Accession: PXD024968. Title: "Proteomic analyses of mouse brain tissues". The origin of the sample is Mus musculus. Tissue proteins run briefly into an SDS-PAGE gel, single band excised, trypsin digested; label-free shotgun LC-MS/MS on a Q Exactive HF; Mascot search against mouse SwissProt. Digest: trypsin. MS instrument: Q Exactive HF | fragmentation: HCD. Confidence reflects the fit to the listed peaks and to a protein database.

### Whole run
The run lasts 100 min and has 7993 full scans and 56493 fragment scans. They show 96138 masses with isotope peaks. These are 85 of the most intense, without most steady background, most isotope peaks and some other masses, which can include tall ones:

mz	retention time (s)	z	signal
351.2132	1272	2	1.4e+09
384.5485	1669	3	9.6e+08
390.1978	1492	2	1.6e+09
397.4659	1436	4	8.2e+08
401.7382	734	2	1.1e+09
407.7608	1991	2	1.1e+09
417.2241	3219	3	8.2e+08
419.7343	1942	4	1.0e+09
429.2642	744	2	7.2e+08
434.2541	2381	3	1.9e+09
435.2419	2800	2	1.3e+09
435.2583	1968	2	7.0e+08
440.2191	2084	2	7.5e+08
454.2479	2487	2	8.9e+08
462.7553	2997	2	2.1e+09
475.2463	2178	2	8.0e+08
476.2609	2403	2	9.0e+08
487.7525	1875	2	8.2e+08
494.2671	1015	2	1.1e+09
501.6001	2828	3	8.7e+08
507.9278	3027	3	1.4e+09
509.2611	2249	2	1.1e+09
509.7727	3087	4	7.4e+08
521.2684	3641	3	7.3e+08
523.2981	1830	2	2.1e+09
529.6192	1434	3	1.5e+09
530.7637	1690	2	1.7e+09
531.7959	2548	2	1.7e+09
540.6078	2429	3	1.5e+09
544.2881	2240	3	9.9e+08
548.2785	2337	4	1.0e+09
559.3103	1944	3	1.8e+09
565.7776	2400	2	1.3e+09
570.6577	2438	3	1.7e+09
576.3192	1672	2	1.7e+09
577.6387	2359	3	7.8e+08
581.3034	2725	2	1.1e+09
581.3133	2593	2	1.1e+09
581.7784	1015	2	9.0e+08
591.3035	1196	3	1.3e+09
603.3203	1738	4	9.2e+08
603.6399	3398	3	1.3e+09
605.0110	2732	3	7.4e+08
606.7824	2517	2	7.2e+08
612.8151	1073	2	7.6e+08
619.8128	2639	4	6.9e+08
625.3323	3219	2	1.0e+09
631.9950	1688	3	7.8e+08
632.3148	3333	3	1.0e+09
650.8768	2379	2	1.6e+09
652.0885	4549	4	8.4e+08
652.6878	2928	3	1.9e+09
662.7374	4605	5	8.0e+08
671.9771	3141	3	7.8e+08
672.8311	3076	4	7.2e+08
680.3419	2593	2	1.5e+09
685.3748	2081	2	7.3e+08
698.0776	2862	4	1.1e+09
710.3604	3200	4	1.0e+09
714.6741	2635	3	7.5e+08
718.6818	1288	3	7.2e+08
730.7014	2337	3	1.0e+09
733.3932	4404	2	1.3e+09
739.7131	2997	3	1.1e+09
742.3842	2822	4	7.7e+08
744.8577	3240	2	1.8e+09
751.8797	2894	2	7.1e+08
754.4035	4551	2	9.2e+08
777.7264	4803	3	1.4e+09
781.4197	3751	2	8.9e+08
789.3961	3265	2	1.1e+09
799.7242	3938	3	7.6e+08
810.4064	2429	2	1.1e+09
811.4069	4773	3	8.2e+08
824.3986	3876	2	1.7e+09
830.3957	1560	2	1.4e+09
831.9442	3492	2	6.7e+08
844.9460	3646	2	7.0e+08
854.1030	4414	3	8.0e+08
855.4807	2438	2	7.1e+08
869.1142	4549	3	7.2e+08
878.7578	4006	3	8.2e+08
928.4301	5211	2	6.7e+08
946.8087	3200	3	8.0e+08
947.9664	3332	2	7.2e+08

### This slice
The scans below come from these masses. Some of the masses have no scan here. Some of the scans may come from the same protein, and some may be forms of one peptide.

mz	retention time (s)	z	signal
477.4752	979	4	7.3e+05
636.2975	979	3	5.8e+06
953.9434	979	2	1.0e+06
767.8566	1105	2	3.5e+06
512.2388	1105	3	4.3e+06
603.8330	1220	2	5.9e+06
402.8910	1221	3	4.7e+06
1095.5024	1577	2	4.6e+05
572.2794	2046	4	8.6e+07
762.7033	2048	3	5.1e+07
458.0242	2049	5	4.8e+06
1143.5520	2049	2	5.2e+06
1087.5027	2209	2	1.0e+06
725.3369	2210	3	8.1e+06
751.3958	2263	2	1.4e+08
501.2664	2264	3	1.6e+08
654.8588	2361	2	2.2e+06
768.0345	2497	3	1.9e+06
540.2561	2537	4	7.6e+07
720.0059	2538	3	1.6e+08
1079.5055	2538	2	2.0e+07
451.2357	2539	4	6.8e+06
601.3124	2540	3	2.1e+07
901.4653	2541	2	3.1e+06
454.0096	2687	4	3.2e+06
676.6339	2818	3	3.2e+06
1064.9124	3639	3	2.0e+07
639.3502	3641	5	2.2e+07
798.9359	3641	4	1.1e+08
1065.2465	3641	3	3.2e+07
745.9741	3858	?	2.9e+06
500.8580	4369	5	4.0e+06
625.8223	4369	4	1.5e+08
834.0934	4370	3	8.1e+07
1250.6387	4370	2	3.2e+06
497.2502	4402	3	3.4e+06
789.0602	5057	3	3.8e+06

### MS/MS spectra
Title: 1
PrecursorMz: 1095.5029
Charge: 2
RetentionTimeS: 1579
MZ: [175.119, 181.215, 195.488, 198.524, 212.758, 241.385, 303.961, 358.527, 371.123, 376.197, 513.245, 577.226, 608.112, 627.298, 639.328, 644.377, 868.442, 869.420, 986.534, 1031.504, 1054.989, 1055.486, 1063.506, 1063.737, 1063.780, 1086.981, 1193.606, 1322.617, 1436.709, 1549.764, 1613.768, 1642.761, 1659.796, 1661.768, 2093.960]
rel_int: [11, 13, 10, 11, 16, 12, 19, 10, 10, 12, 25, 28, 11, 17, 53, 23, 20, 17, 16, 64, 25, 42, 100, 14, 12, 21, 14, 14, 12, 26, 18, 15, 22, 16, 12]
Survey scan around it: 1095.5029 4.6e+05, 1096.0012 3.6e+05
Peptide: KM[+15.9949]EGDLNEM[+15.9949]EIQLNHSNR
P(correct): 0.90
Lower-ranked matches: none found
From: Myosin-1 (Myh1, Q5SX40) (or a close relative)
Annotated peaks: 577.226 -> b5 | 1549.764 -> y13-CH4SO | 513.245 -> y4 | 1086.981 -> precursor-NH3^2+ | 868.442 -> y7 | 1613.768 -> y13 | 627.298 -> y5 | 1193.606 -> y10-CH4SO | 376.197 -> y3 | 175.119 -> y1

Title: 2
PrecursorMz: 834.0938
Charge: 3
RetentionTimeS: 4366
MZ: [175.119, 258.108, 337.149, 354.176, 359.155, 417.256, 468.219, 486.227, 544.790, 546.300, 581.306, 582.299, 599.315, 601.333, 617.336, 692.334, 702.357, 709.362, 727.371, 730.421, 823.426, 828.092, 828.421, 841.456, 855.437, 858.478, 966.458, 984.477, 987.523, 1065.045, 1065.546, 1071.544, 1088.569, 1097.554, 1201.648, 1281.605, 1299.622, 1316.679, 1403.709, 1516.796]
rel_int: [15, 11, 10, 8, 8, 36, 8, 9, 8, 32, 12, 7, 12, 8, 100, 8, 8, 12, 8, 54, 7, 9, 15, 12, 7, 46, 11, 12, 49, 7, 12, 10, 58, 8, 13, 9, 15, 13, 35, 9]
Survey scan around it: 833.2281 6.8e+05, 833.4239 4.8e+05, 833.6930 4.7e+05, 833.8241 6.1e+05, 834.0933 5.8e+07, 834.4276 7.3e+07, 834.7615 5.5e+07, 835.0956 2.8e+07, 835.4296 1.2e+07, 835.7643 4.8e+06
Peptide: ENKNLQQEISDLTEQIAEGGKR
P(correct): 0.99
Lower-ranked matches: none found
From: Myosin-1 (Myh1, Q5SX40) (or a close relative)
Annotated peaks: 617.336 -> y6 | 1088.569 -> y10 | 730.421 -> y7 | 987.523 -> y9 | 858.478 -> y8 | 417.256 -> y4 | 1403.709 -> y13 | 546.300 -> y5 | 175.119 -> y1 | 828.421 -> precursor-NH3^3+ | 1299.622 -> b11 | 1201.648 -> y11 | 1316.679 -> y12 | 581.306 -> b5-H2O | 709.362 -> b6-H2O | 984.477 -> b8 | 1065.546 -> y19^2+ isotope | 599.315 -> b5 | 841.456 -> y8-NH3 | 258.108 -> internal QE | 966.458 -> b8-H2O | 1071.544 -> y10-NH3 | 1516.796 -> y14 | 1281.605 -> b11-H2O | 828.092 -> precursor-H2O^3+ | 486.227 -> b4 | 354.176 -> b3-H2O | 727.371 -> b6 | 1097.554 -> b9 | 601.333 -> y11^2+ | 359.155 -> internal TEQ | 544.790 -> y10^2+ | 468.219 -> b4-H2O | 702.357 -> y13^2+ | 1065.045 -> y19^2+ | 823.426 -> y15^2+ | 855.437 -> b7

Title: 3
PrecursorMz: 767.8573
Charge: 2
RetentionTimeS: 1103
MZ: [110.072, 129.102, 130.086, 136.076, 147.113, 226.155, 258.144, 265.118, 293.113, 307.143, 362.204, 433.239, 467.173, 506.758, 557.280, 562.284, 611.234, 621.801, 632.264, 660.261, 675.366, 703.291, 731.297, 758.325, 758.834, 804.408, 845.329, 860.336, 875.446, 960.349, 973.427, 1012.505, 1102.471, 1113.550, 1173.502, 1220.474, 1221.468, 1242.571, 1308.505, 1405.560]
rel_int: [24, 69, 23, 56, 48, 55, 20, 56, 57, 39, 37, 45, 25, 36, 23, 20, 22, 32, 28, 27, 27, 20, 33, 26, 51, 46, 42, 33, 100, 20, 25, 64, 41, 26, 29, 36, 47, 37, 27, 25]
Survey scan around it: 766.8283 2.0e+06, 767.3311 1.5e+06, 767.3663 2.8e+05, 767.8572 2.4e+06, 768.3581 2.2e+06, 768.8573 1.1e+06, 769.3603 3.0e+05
Peptide: YEETHAELEASQK
P(correct): 0.99
Lower-ranked matches: none found
From: Myosin-1 (Myh1, Q5SX40) (or a close relative)
Annotated peaks: 875.446 -> y8 | 129.102 -> y1-H2O | 1012.505 -> y9 | 293.113 -> b2 | 265.118 -> a2 | 136.076 -> Imm-Y | 147.113 -> y1 | 804.408 -> y7 | 433.239 -> y4 | 1102.471 -> b9 | 362.204 -> y3 | 506.758 -> y9^2+ | 731.297 -> b6 | 860.336 -> b7 | 621.801 -> y11^2+ | 1173.502 -> b10 | 632.264 -> a5 | 675.366 -> y6 | 660.261 -> b5 | 1113.550 -> y10 | 973.427 -> b8 | 110.072 -> Imm-H | 557.280 -> y10^2+ | 130.086 -> y1-NH3 | 562.284 -> y5 | 258.144 -> y2-NH3
Looks chimeric with: KPSPYDGGTYC[+57.0215]C[+57.0215]K, charge 2, m/z 766.83; its peaks: 226.155 -> b2 | 307.143 -> y2 | 467.173 -> y3 | 845.329 -> y7 | 960.349 -> y8 | 1220.474 -> y10

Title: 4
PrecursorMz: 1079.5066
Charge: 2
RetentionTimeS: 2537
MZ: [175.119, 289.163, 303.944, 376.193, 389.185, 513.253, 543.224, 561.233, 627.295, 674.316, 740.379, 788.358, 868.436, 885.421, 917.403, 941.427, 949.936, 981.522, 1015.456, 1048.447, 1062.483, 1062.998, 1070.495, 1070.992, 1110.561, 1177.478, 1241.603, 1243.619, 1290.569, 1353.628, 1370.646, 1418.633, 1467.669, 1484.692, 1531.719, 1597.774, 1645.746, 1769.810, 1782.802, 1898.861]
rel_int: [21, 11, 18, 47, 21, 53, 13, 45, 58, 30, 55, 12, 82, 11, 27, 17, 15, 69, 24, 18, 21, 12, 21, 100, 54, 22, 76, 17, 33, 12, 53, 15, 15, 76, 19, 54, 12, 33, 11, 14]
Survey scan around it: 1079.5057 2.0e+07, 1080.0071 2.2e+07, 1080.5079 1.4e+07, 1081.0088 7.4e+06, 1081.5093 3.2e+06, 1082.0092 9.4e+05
Compared with scan 1, the neutral mass is about 31.99 Da lighter. Shared peaks include scan 1's y1, y3, y4, y5 and y7.
Peptide: KMEGDLNEMEIQLNHSNR
P(correct): 0.99
Lower-ranked matches: none found
From: Myosin-1 (Myh1, Q5SX40) (or a close relative)
Annotated peaks: 1070.992 -> precursor-NH3^2+ | 868.436 -> y7 | 1484.692 -> y12 | 1241.603 -> y10 | 981.522 -> y8 | 627.295 -> y5 | 740.379 -> y6 | 1110.561 -> y9 | 1597.774 -> y13 | 513.253 -> y4 | 1370.646 -> y11 | 376.193 -> y3 | 561.233 -> b5 | 1290.569 -> b11 | 1769.810 -> y15 | 674.316 -> b6 | 917.403 -> b8 | 1015.456 -> y17^2+ | 1177.478 -> b10 | 389.185 -> b3 | 1070.495 -> precursor-H2O^2+ | 175.119 -> y1 | 1531.719 -> b13 | 1048.447 -> b9 | 941.427 -> y16-NH3^2+ | 949.936 -> y16^2+ | 1418.633 -> b12 | 1467.669 -> y12-NH3 | 1898.861 -> y16 | 543.224 -> b5-H2O | 788.358 -> b7 | 1353.628 -> y11-NH3 | 1645.746 -> b14 | 289.163 -> y2 | 1782.802 -> b15 | 885.421 -> y15^2+

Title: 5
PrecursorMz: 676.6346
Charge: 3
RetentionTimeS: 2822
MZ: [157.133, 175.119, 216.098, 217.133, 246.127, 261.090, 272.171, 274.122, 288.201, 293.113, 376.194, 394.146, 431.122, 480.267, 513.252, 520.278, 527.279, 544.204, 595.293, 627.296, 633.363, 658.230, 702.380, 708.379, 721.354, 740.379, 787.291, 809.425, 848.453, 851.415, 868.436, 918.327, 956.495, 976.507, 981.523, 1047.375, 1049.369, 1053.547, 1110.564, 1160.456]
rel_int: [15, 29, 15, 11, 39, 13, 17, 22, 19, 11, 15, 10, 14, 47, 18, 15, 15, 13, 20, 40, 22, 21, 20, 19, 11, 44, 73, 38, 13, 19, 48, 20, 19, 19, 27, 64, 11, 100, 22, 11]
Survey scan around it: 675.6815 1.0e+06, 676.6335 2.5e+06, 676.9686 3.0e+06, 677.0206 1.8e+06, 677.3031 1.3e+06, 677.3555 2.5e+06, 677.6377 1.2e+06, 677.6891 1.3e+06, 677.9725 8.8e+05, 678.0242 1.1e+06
Peptide: M[+15.9949]E[-18.0106]GDLNEMEIQLNHSNR
P(correct): 0.45
Lower-ranked matches: M[+15.9949]EGD[-18.0106]LNEMEIQLNHSNR (0.40); M[+15.9949]EGDLNE[-18.0106]MEIQLNHSNR (0.05)
The peaks do not settle the modification site.
From: Myosin-1 (Myh1, Q5SX40) (or a close relative)
Annotated peaks (first sequence): 787.291 -> b7 | 1047.375 -> b9 | 868.436 -> y7 | 740.379 -> y6 | 627.296 -> y5 | 175.119 -> y1 | 981.523 -> y8 | 1110.564 -> y9 | 918.327 -> b8 | 851.415 -> y7-NH3 | 513.252 -> y4 | 376.194 -> y3 | 431.122 -> b4 | 544.204 -> b5 | 261.090 -> internal EM | 1160.456 -> b10

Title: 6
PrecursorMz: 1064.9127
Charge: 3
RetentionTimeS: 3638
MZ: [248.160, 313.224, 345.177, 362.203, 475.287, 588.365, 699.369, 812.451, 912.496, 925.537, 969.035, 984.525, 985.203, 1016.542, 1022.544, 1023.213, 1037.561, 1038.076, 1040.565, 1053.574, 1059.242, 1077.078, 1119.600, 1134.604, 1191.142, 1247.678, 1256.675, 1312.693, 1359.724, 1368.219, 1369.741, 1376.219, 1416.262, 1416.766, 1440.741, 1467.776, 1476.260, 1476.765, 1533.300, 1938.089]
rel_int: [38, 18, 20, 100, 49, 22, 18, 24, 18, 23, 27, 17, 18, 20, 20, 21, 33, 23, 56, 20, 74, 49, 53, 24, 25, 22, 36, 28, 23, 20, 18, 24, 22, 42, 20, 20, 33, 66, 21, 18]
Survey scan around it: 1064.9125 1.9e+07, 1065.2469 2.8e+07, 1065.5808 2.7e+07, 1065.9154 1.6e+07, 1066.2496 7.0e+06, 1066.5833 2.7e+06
Peptide: KIAEQELLDASERVQLLHTQNTSLINTK
P(correct): 0.99
Lower-ranked matches: none found
From: Myosin-1 (Myh1, Q5SX40) (or a close relative)
Annotated peaks: 362.203 -> y3 | 1059.242 -> precursor-NH3^3+ | 1476.765 -> y26^2+ isotope | 1040.565 -> b9 | 1119.600 -> y10 | 1077.078 -> y19^2+ | 475.287 -> y4 | 1416.766 -> b25^2+ isotope | 248.160 -> y2 | 1256.675 -> y11 | 1037.561 -> b18^2+ | 1476.260 -> y26^2+ | 969.035 -> b17^2+ | 1191.142 -> y21^2+ | 812.451 -> b7 | 1376.219 -> y24^2+ | 1134.604 -> y20^2+ | 925.537 -> b8 | 1359.724 -> b24^2+ | 1247.678 -> y22^2+ | 1416.262 -> b25^2+ | 588.365 -> y5 | 1022.544 -> b9-H2O | 1440.741 -> y25^2+ | 345.177 -> y3-NH3 | 1467.776 -> y26-NH3^2+ | 313.224 -> b3 | 699.369 -> b6 | 912.496 -> b16^2+ | 1369.741 -> y12

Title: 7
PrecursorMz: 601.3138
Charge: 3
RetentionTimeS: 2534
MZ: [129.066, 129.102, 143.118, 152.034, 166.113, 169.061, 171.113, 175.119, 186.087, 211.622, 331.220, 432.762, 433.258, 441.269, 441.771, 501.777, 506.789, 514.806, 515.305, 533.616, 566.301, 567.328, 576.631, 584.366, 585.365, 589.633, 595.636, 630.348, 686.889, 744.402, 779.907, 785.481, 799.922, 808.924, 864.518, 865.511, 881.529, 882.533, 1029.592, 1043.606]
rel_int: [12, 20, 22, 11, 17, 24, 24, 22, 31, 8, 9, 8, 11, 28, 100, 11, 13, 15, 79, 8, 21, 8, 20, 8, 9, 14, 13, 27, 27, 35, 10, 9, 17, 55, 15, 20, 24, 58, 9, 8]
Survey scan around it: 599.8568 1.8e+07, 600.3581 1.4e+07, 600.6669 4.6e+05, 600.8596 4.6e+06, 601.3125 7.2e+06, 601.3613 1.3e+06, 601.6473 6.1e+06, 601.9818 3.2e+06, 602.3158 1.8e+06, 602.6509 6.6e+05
Peptide: GQEDLKEQLAMVERR
P(correct): 0.99
Lower-ranked matches: none found
From: Myosin-1 (Myh1, Q5SX40) (or a close relative)
Annotated peaks: 808.924 -> y13^2+ | 744.402 -> y12^2+ | 186.087 -> b2 | 686.889 -> y11^2+ | 630.348 -> y10^2+ | 169.061 -> b2-NH3 | 175.119 -> y1 | 566.301 -> y9^2+ | 799.922 -> y13-H2O^2+ | 166.113 -> y2^2+ | 595.636 -> precursor-NH3^3+ | 501.777 -> y8^2+ | 331.220 -> y2

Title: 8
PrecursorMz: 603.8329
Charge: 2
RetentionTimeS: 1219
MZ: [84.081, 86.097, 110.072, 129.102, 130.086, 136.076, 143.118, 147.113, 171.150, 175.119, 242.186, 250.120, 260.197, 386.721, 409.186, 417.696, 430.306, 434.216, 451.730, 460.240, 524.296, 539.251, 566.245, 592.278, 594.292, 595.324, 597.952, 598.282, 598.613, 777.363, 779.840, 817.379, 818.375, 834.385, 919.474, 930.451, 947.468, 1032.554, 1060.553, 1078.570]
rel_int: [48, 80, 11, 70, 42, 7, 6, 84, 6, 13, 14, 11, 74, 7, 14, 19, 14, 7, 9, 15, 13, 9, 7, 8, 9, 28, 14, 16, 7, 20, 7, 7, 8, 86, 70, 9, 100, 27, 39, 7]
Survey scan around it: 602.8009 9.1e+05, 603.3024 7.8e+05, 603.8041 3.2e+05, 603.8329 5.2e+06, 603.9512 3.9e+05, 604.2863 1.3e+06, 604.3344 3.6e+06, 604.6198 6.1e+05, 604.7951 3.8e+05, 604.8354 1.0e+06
Peptide: NYRNTQGILK
P(correct): 0.99
Lower-ranked matches: none found
From: Myosin-1 (Myh1, Q5SX40) (or a close relative)
Annotated peaks: 947.468 -> b8 | 834.385 -> b7 | 147.113 -> y1 | 86.097 -> Imm-L/I | 260.197 -> y2 | 129.102 -> y1-H2O | 919.474 -> a8 | 84.081 -> Imm-K-NH3 | 130.086 -> y1-NH3 | 1060.553 -> b9 | 595.324 -> precursor-NH3^2+ | 1032.554 -> a9 | 777.363 -> b6 | 417.696 -> b7^2+ | 242.186 -> y2-H2O | 409.186 -> b7-NH3^2+ | 430.306 -> y4 | 250.120 -> a2 | 930.451 -> b8-NH3 | 136.076 -> Imm-Y | 434.216 -> b3

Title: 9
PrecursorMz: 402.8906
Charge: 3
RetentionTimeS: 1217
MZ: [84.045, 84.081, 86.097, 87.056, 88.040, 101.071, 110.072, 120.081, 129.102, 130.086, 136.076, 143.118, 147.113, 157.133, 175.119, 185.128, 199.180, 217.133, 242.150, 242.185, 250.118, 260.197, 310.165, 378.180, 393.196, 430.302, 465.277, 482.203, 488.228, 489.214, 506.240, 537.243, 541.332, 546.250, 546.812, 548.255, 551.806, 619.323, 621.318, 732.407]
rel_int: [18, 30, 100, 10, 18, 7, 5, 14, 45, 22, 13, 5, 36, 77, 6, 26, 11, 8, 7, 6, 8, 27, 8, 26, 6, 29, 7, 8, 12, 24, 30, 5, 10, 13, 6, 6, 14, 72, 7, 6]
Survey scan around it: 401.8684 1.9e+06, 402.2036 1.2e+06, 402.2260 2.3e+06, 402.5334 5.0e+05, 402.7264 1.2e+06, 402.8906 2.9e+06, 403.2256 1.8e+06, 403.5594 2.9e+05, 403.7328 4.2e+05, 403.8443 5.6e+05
Same neutral mass as scan 8, at another charge and at about the same time. Recurring here: that scan's y1, y2 and y4.
Peptide: NYRNTQGILK
P(correct): 0.99
Lower-ranked matches: none found
From: Myosin-1 (Myh1, Q5SX40) (or a close relative)
Annotated peaks: 86.097 -> Imm-L/I | 129.102 -> y1-H2O | 147.113 -> y1 | 84.081 -> Imm-K-NH3 | 430.302 -> y4 | 260.197 -> y2 | 130.086 -> y1-NH3 | 84.045 -> Imm-Q-NH3 | 136.076 -> Imm-Y | 541.332 -> y5-NH3 | 87.056 -> a1 | 250.118 -> a2 | 465.277 -> y8^2+ | 101.071 -> Imm-Q | 546.812 -> y9^2+ | 242.185 -> y2-H2O | 548.255 -> b4

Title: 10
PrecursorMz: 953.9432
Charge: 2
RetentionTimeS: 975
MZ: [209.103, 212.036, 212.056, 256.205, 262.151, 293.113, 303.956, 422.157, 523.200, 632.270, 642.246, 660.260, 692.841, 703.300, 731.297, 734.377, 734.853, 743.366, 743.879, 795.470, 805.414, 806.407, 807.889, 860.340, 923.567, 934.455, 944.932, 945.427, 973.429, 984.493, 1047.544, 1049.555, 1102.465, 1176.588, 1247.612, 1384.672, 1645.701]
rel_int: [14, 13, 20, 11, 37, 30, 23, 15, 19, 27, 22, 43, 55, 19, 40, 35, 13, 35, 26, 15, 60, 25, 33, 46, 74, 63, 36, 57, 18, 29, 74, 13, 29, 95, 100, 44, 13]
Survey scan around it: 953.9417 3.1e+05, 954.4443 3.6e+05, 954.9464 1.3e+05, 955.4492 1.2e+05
Against scan 3, the neutral mass is about 372.17 Da heavier. Recurring here: scan 3's b2, b5, b6, b7, b8 and b9. Shifted by that mass: scan 3's y3 to 734.377 (y6 here), y4 to 805.414 (y7 here), y5 to 934.455 (y8 here), y6 to 1047.544 (y9 here), y7 to 1176.588 (y10 here).
Peptide: YEETHAELEASQKESR
P(correct): 0.99
Lower-ranked matches: none found
From: Myosin-1 (Myh1, Q5SX40)
Annotated peaks: 1247.612 -> y11 | 1176.588 -> y10 | 1047.544 -> y9 | 934.455 -> y8 | 805.414 -> y7 | 945.427 -> precursor-NH3^2+ | 692.841 -> y12^2+ | 860.340 -> b7 | 1384.672 -> y12 | 660.260 -> b5 | 731.297 -> b6 | 262.151 -> y2 | 944.932 -> precursor-H2O^2+ | 734.377 -> y6 | 743.366 -> y13^2+ | 807.889 -> y14^2+ | 293.113 -> b2 | 1102.465 -> b9 | 632.270 -> a5 | 642.246 -> b5-H2O | 523.200 -> b4 | 703.300 -> a6 | 973.429 -> b8 | 422.157 -> b3 | 209.103 -> internal HA | 734.853 -> y13-NH3^2+

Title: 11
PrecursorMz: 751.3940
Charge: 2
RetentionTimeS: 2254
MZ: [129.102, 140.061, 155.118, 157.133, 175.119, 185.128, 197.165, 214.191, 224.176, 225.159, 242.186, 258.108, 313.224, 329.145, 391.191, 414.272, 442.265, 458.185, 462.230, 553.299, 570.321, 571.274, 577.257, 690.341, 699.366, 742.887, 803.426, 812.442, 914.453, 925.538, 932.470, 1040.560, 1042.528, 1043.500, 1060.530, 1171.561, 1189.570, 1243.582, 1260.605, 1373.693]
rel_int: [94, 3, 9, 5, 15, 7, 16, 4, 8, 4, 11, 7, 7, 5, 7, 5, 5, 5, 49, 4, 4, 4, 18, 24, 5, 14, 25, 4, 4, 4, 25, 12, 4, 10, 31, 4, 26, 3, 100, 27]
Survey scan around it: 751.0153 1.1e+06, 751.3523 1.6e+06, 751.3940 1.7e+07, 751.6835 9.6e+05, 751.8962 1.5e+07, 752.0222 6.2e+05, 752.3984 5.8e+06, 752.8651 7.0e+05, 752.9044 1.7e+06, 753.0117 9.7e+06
Relative to scan 6, this peptide measures about 1690.94 Da lighter. Shared peaks include scan 6's b3, b6, b7, b8 and b9.
Peptide: KIAEQELLDASER
P(correct): 0.99
Lower-ranked matches: none found
From: Myosin-1 (Myh1, Q5SX40) (or a close relative)
Annotated peaks: 1260.605 -> y11 | 462.230 -> y4 | 1060.530 -> y9 | 1373.693 -> y12 | 1189.570 -> y10 | 803.426 -> y7 | 932.470 -> y8 | 690.341 -> y6 | 577.257 -> y5 | 175.119 -> y1 | 742.887 -> precursor-NH3^2+ | 1040.560 -> b9 | 242.186 -> b2 | 1043.500 -> y9-NH3 | 224.176 -> b2-H2O | 391.191 -> y3 | 313.224 -> b3 | 258.108 -> internal EQ | 185.128 -> internal IA | 442.265 -> b4 | 414.272 -> a4 | 157.133 -> internal IA-CO | 699.366 -> b6 | 329.145 -> internal AEQ | 458.185 -> internal AEQE | 214.191 -> a2 | 812.442 -> b7 | 553.299 -> b5-NH3 | 925.538 -> b8 | 1171.561 -> y10-H2O | 570.321 -> b5 | 225.159 -> b2-NH3 | 914.453 -> y8-H2O | 1243.582 -> y11-NH3

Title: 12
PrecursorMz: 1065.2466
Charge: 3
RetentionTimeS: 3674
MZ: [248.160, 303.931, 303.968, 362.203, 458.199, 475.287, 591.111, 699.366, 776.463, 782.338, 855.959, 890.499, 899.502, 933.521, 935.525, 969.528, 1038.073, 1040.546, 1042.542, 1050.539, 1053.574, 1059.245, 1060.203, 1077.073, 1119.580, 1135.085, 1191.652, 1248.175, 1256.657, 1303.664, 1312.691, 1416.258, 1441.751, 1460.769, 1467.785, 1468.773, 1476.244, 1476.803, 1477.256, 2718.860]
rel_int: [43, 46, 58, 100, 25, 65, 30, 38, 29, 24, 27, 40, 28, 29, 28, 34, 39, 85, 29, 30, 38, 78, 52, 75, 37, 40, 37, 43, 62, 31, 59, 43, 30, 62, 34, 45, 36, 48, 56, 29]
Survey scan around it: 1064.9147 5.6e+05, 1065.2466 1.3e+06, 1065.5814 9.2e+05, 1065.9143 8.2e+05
Relative to scan 6, the neutral mass is about 1.00 Da heavier. The peaks in common include that scan's b6, b9, y2, y3, y4, y10 and y11. Moved by the same mass, divided by the ion's charge: scan 6's b17^2+ to 969.528, b18^2+ to 1038.073, y20^2+ to 1135.085, y21^2+ to 1191.652, y22^2+ to 1248.175.
Peptide: KIAEQELLDASERVQ[+0.9840]LLHTQNTSLINTK
P(correct): 0.75
Lower-ranked matches: none found
From: Myosin-1 (Myh1, Q5SX40) (or a close relative), if the peptide is right
Annotated peaks: 362.203 -> y3 | 1040.546 -> b9 | 1059.245 -> precursor-H2O^3+ | 475.287 -> y4 | 1256.657 -> y11 | 1312.691 -> y23^2+ | 248.160 -> y2 | 1248.175 -> y22^2+ | 890.499 -> y8 | 1135.085 -> y20^2+ | 1038.073 -> b18^2+ | 699.366 -> b6 | 1191.652 -> y21^2+ | 1119.580 -> y10 | 1467.785 -> y26-H2O^2+ | 969.528 -> b17^2+ | 1303.664 -> b23^2+ | 776.463 -> y7 | 855.959 -> y15^2+

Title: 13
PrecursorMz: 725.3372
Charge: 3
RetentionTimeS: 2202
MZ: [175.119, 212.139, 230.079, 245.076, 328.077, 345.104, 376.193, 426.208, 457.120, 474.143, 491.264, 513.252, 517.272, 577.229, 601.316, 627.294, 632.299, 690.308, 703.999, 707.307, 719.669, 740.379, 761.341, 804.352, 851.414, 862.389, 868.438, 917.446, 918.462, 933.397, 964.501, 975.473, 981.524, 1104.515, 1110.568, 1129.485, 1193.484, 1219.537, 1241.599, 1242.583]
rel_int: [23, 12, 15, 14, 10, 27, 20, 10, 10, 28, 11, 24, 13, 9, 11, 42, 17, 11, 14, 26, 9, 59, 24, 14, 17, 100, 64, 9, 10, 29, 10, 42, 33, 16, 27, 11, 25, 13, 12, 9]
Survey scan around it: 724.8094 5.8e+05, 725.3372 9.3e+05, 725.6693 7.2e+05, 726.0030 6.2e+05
Against scan 1, the neutral mass is about 16.00 Da lighter. The peaks in common include that scan's b5, y1, y3, y4, y5 and y7.
Peptide: KM[+15.9949]EGDLNEMEIQLNHSNR
P(correct): 0.99
Lower-ranked matches: none found
From: Myosin-1 (Myh1, Q5SX40) (or a close relative)
Annotated peaks: 868.438 -> y7 | 740.379 -> y6 | 627.294 -> y5 | 981.524 -> y8 | 933.397 -> b8 | 1110.568 -> y9 | 1193.484 -> b10 | 513.252 -> y4 | 175.119 -> y1 | 376.193 -> y3 | 851.414 -> y7-NH3 | 703.999 -> precursor-CH4SO^3+ | 804.352 -> b7 | 212.139 -> b2-CH4SO | 1241.599 -> y10 | 491.264 -> y8^2+ | 690.308 -> b6 | 1129.485 -> b10-CH4SO | 426.208 -> y7-NH3^2+ | 964.501 -> y8-NH3 | 577.229 -> b5 | 719.669 -> precursor-NH3^3+
Looks chimeric with: DNDEITEDDNIR, charge 2, m/z 724.81; its peaks: 230.079 -> b2 | 345.104 -> b3 | 474.143 -> b4 | 517.272 -> y4 | 632.299 -> y5 | 761.341 -> y6 | 862.389 -> y7 | 975.473 -> y8 | 1104.515 -> y9 | 1219.537 -> y10

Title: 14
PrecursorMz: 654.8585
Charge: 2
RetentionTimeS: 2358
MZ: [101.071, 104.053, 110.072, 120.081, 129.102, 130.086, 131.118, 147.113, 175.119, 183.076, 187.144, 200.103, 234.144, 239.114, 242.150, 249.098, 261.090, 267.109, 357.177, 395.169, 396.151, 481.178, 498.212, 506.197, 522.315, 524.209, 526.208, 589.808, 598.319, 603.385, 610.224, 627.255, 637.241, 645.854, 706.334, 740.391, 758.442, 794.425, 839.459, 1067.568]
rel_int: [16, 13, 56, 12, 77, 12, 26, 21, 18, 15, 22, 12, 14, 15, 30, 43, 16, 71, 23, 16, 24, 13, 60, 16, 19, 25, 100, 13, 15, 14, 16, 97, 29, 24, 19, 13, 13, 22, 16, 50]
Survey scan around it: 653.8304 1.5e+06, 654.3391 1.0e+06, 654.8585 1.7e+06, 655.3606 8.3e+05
Peptide: LQDLVDKLQSK and a sodium ion in place of a proton (+21.982 Da), position not fixed by the fragments
P(correct): 0.90
Lower-ranked matches: none found
From: Myosin-1 (Myh1, Q5SX40)
Annotated peaks: 129.102 -> y1-H2O | 1067.568 -> y9 | 242.150 -> b2 | 645.854 -> precursor-H2O^2+ | 357.177 -> b3 | 147.113 -> y1 | 706.334 -> b6 | 839.459 -> y7 | 101.071 -> Imm-Q | 598.319 -> y10^2+ | 603.385 -> y5 | 234.144 -> y2 | 589.808 -> y10-NH3^2+ | 740.391 -> y6 | 130.086 -> y1-NH3

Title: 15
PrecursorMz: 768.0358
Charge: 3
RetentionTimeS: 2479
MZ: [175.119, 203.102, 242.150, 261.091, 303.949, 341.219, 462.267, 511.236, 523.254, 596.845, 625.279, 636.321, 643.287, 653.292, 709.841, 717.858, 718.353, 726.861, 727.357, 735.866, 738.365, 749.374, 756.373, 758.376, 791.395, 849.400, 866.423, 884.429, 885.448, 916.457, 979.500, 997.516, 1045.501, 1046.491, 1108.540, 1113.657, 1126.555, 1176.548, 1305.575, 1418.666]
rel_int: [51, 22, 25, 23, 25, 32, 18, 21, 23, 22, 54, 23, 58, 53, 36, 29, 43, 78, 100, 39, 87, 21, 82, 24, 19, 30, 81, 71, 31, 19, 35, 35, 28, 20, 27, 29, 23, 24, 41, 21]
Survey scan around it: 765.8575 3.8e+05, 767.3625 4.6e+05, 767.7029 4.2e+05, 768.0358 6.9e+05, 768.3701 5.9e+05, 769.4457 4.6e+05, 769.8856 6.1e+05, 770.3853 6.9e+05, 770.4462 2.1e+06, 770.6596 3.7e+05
Peptide: KKMEGDLNEMEIQLNH[+15.9949]SNR
P(correct): 0.90
Lower-ranked matches: none found
From: Myosin-1 (Myh1, Q5SX40) (or a close relative)
Annotated peaks: 738.365 -> y6-H2O | 756.373 -> y6 | 866.423 -> y7-H2O | 884.429 -> y7 | 643.287 -> y5 | 625.279 -> y5-H2O | 653.292 -> b11^2+ | 175.119 -> y1 | 1305.575 -> b11 | 709.841 -> b12^2+ | 979.500 -> y8-H2O | 997.516 -> y8 | 1045.501 -> b9 | 1108.540 -> y9-H2O | 242.150 -> internal IQ | 1176.548 -> b10 | 1126.555 -> y9 | 523.254 -> b9^2+ | 261.091 -> internal ME | 1418.666 -> b12 | 511.236 -> y4-H2O | 916.457 -> b8

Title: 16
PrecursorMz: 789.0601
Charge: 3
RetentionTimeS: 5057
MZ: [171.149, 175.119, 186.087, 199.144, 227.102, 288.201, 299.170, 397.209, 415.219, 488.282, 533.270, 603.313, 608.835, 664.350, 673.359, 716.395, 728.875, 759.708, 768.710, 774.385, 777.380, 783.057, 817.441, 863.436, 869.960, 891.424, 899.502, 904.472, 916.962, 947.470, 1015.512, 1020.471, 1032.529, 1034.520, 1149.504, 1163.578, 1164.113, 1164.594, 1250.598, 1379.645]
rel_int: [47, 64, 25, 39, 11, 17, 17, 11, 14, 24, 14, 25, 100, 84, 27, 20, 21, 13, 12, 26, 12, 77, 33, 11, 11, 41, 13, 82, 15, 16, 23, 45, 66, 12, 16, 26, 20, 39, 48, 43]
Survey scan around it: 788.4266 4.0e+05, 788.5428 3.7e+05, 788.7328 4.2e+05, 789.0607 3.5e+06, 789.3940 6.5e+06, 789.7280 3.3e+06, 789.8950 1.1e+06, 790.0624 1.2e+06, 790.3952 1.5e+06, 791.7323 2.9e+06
Peptide: ANLLQAEIEELRATLEQTER, carrying a calcium ion in place of two protons (+37.947 Da) at an undetermined site
P(correct): 0.40
Lower-ranked matches: none found
From: Myosin-1 (Myh1, Q5SX40) (or a close relative), if the peptide is right
Annotated peaks: 608.835 -> y10^2+ | 664.350 -> y11-H2O^2+ | 783.057 -> precursor-H2O^3+ | 175.119 -> y1 | 1020.471 -> b9 | 891.424 -> b8 | 673.359 -> y11^2+ | 186.087 -> b2 | 728.875 -> y12-H2O^2+ | 299.170 -> b3 | 947.470 -> y8 | 1149.504 -> b10 | 916.962 -> b16^2+ | 533.270 -> y4 | 415.219 -> internal ATLE | 863.436 -> a8

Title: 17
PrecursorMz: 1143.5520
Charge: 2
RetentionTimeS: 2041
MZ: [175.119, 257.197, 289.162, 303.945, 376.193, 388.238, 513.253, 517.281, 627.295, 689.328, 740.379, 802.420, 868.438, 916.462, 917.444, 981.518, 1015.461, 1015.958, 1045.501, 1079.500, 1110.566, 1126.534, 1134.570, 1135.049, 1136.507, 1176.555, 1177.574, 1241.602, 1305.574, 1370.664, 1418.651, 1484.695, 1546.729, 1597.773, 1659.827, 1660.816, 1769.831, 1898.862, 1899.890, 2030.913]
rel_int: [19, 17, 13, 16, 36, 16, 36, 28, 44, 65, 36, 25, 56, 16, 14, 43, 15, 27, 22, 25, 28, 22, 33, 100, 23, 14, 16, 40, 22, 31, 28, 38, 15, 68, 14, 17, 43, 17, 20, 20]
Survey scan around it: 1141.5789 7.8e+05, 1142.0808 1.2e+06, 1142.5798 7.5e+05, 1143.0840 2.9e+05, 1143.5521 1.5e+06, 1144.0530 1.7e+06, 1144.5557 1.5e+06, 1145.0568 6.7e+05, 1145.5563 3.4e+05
Against scan 15, the neutral mass is about 16.00 Da lighter. Recurring here: scan 15's b8, b9, b10, b11, b12 and y1. Shifted by that mass: scan 15's y5 to 627.295, y6 to 740.379, y7 to 868.438, y8 to 981.518, y9 to 1110.566.
Peptide: KKMEGDLNEMEIQLNHSNR
P(correct): 0.99
Lower-ranked matches: none found
From: Myosin-1 (Myh1, Q5SX40) (or a close relative)
Annotated peaks: 1135.049 -> precursor-NH3^2+ | 1597.773 -> y13 | 689.328 -> b6 | 868.438 -> y7 | 627.295 -> y5 | 981.518 -> y8 | 1769.831 -> y15 | 1241.602 -> y10 | 1484.695 -> y12 | 376.193 -> y3 | 513.253 -> y4 | 740.379 -> y6 | 1370.664 -> y11 | 1418.651 -> b12 | 1110.566 -> y9 | 517.281 -> b4 | 1015.958 -> y17^2+ isotope | 802.420 -> b7 | 1079.500 -> y18^2+ | 1305.574 -> b11 | 1045.501 -> b9 | 175.119 -> y1 | 257.197 -> b2 | 1898.862 -> y16 | 1660.816 -> b14 isotope | 916.462 -> b8 | 388.238 -> b3 | 1546.729 -> b13 | 1015.461 -> y17^2+ | 1176.555 -> b10 | 1659.827 -> b14 | 289.162 -> y2

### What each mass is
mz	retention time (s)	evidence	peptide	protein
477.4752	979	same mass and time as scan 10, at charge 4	YEETHAELEASQKESR	Myh1
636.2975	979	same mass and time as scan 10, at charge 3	YEETHAELEASQKESR	Myh1
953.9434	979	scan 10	YEETHAELEASQKESR	Myh1
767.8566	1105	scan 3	YEETHAELEASQK	Myh1 (or a close relative)
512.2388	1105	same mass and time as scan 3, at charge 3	YEETHAELEASQK	Myh1 (or a close relative)
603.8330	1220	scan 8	NYRNTQGILK	Myh1 (or a close relative)
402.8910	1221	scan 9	NYRNTQGILK	Myh1 (or a close relative)
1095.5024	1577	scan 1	KM[+15.9949]EGDLNEM[+15.9949]EIQLNHSNR	Myh1 (or a close relative)
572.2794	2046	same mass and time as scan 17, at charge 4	KKMEGDLNEMEIQLNHSNR	Myh1 (or a close relative)
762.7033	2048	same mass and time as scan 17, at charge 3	KKMEGDLNEMEIQLNHSNR	Myh1 (or a close relative)
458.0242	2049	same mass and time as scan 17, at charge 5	KKMEGDLNEMEIQLNHSNR	Myh1 (or a close relative)
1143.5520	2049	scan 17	KKMEGDLNEMEIQLNHSNR	Myh1 (or a close relative)
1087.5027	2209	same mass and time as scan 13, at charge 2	KM[+15.9949]EGDLNEMEIQLNHSNR	Myh1 (or a close relative)
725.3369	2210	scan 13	KM[+15.9949]EGDLNEMEIQLNHSNR	Myh1 (or a close relative)
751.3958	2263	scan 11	KIAEQELLDASER	Myh1 (or a close relative)
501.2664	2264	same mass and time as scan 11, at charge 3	KIAEQELLDASER	Myh1 (or a close relative)
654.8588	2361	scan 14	LQDLVDKLQSK, carrying a sodium ion in place of a proton (+21.982 Da) at an undetermined site	Myh1
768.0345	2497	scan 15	KKMEGDLNEMEIQLNH[+15.9949]SNR	Myh1 (or a close relative)
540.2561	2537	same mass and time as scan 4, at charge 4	KMEGDLNEMEIQLNHSNR	Myh1 (or a close relative)
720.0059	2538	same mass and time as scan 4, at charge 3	KMEGDLNEMEIQLNHSNR	Myh1 (or a close relative)
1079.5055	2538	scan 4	KMEGDLNEMEIQLNHSNR	Myh1 (or a close relative)
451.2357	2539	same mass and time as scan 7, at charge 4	GQEDLKEQLAMVERR	Myh1 (or a close relative)
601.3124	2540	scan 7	GQEDLKEQLAMVERR	Myh1 (or a close relative)
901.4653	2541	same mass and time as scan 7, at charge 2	GQEDLKEQLAMVERR	Myh1 (or a close relative)
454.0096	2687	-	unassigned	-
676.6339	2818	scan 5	M[+15.9949]E[-18.0106]GDLNEMEIQLNHSNR (site uncertain)	Myh1 (or a close relative)
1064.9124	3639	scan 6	KIAEQELLDASERVQLLHTQNTSLINTK	Myh1 (or a close relative)
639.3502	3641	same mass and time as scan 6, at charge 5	KIAEQELLDASERVQLLHTQNTSLINTK	Myh1 (or a close relative)
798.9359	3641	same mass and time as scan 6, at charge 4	KIAEQELLDASERVQLLHTQNTSLINTK	Myh1 (or a close relative)
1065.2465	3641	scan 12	KIAEQELLDASERVQ[+0.9840]LLHTQNTSLINTK (uncertain)	Myh1 (or a close relative), if the peptide is right
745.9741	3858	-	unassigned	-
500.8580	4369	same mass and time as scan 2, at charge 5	ENKNLQQEISDLTEQIAEGGKR	Myh1 (or a close relative)
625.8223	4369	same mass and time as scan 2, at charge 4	ENKNLQQEISDLTEQIAEGGKR	Myh1 (or a close relative)
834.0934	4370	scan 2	ENKNLQQEISDLTEQIAEGGKR	Myh1 (or a close relative)
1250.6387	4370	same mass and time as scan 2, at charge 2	ENKNLQQEISDLTEQIAEGGKR	Myh1 (or a close relative)
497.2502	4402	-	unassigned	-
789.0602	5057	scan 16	ANLLQAEIEELRATLEQTER with a calcium ion in place of two protons (+37.947 Da) (unlocalised) (only a guess)	Myh1 (or a close relative), if the peptide is right

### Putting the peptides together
- Scans 1, 2, 3, 4, 5, 6, 7, 8, 9, 10, 11, 13, 14, 15 and 17: 11 peptides of Myosin-1 (Myh1, Q5SX40). These scans cover residues 1467-1482, 1508-1529, 1623-1641, 1649-1658, 1670-1684, 1707-1734 and 1871-1881 of its 1942 residues. 9 of the peptides could also come from a close relative. Scans 12 and 16 may belong here too.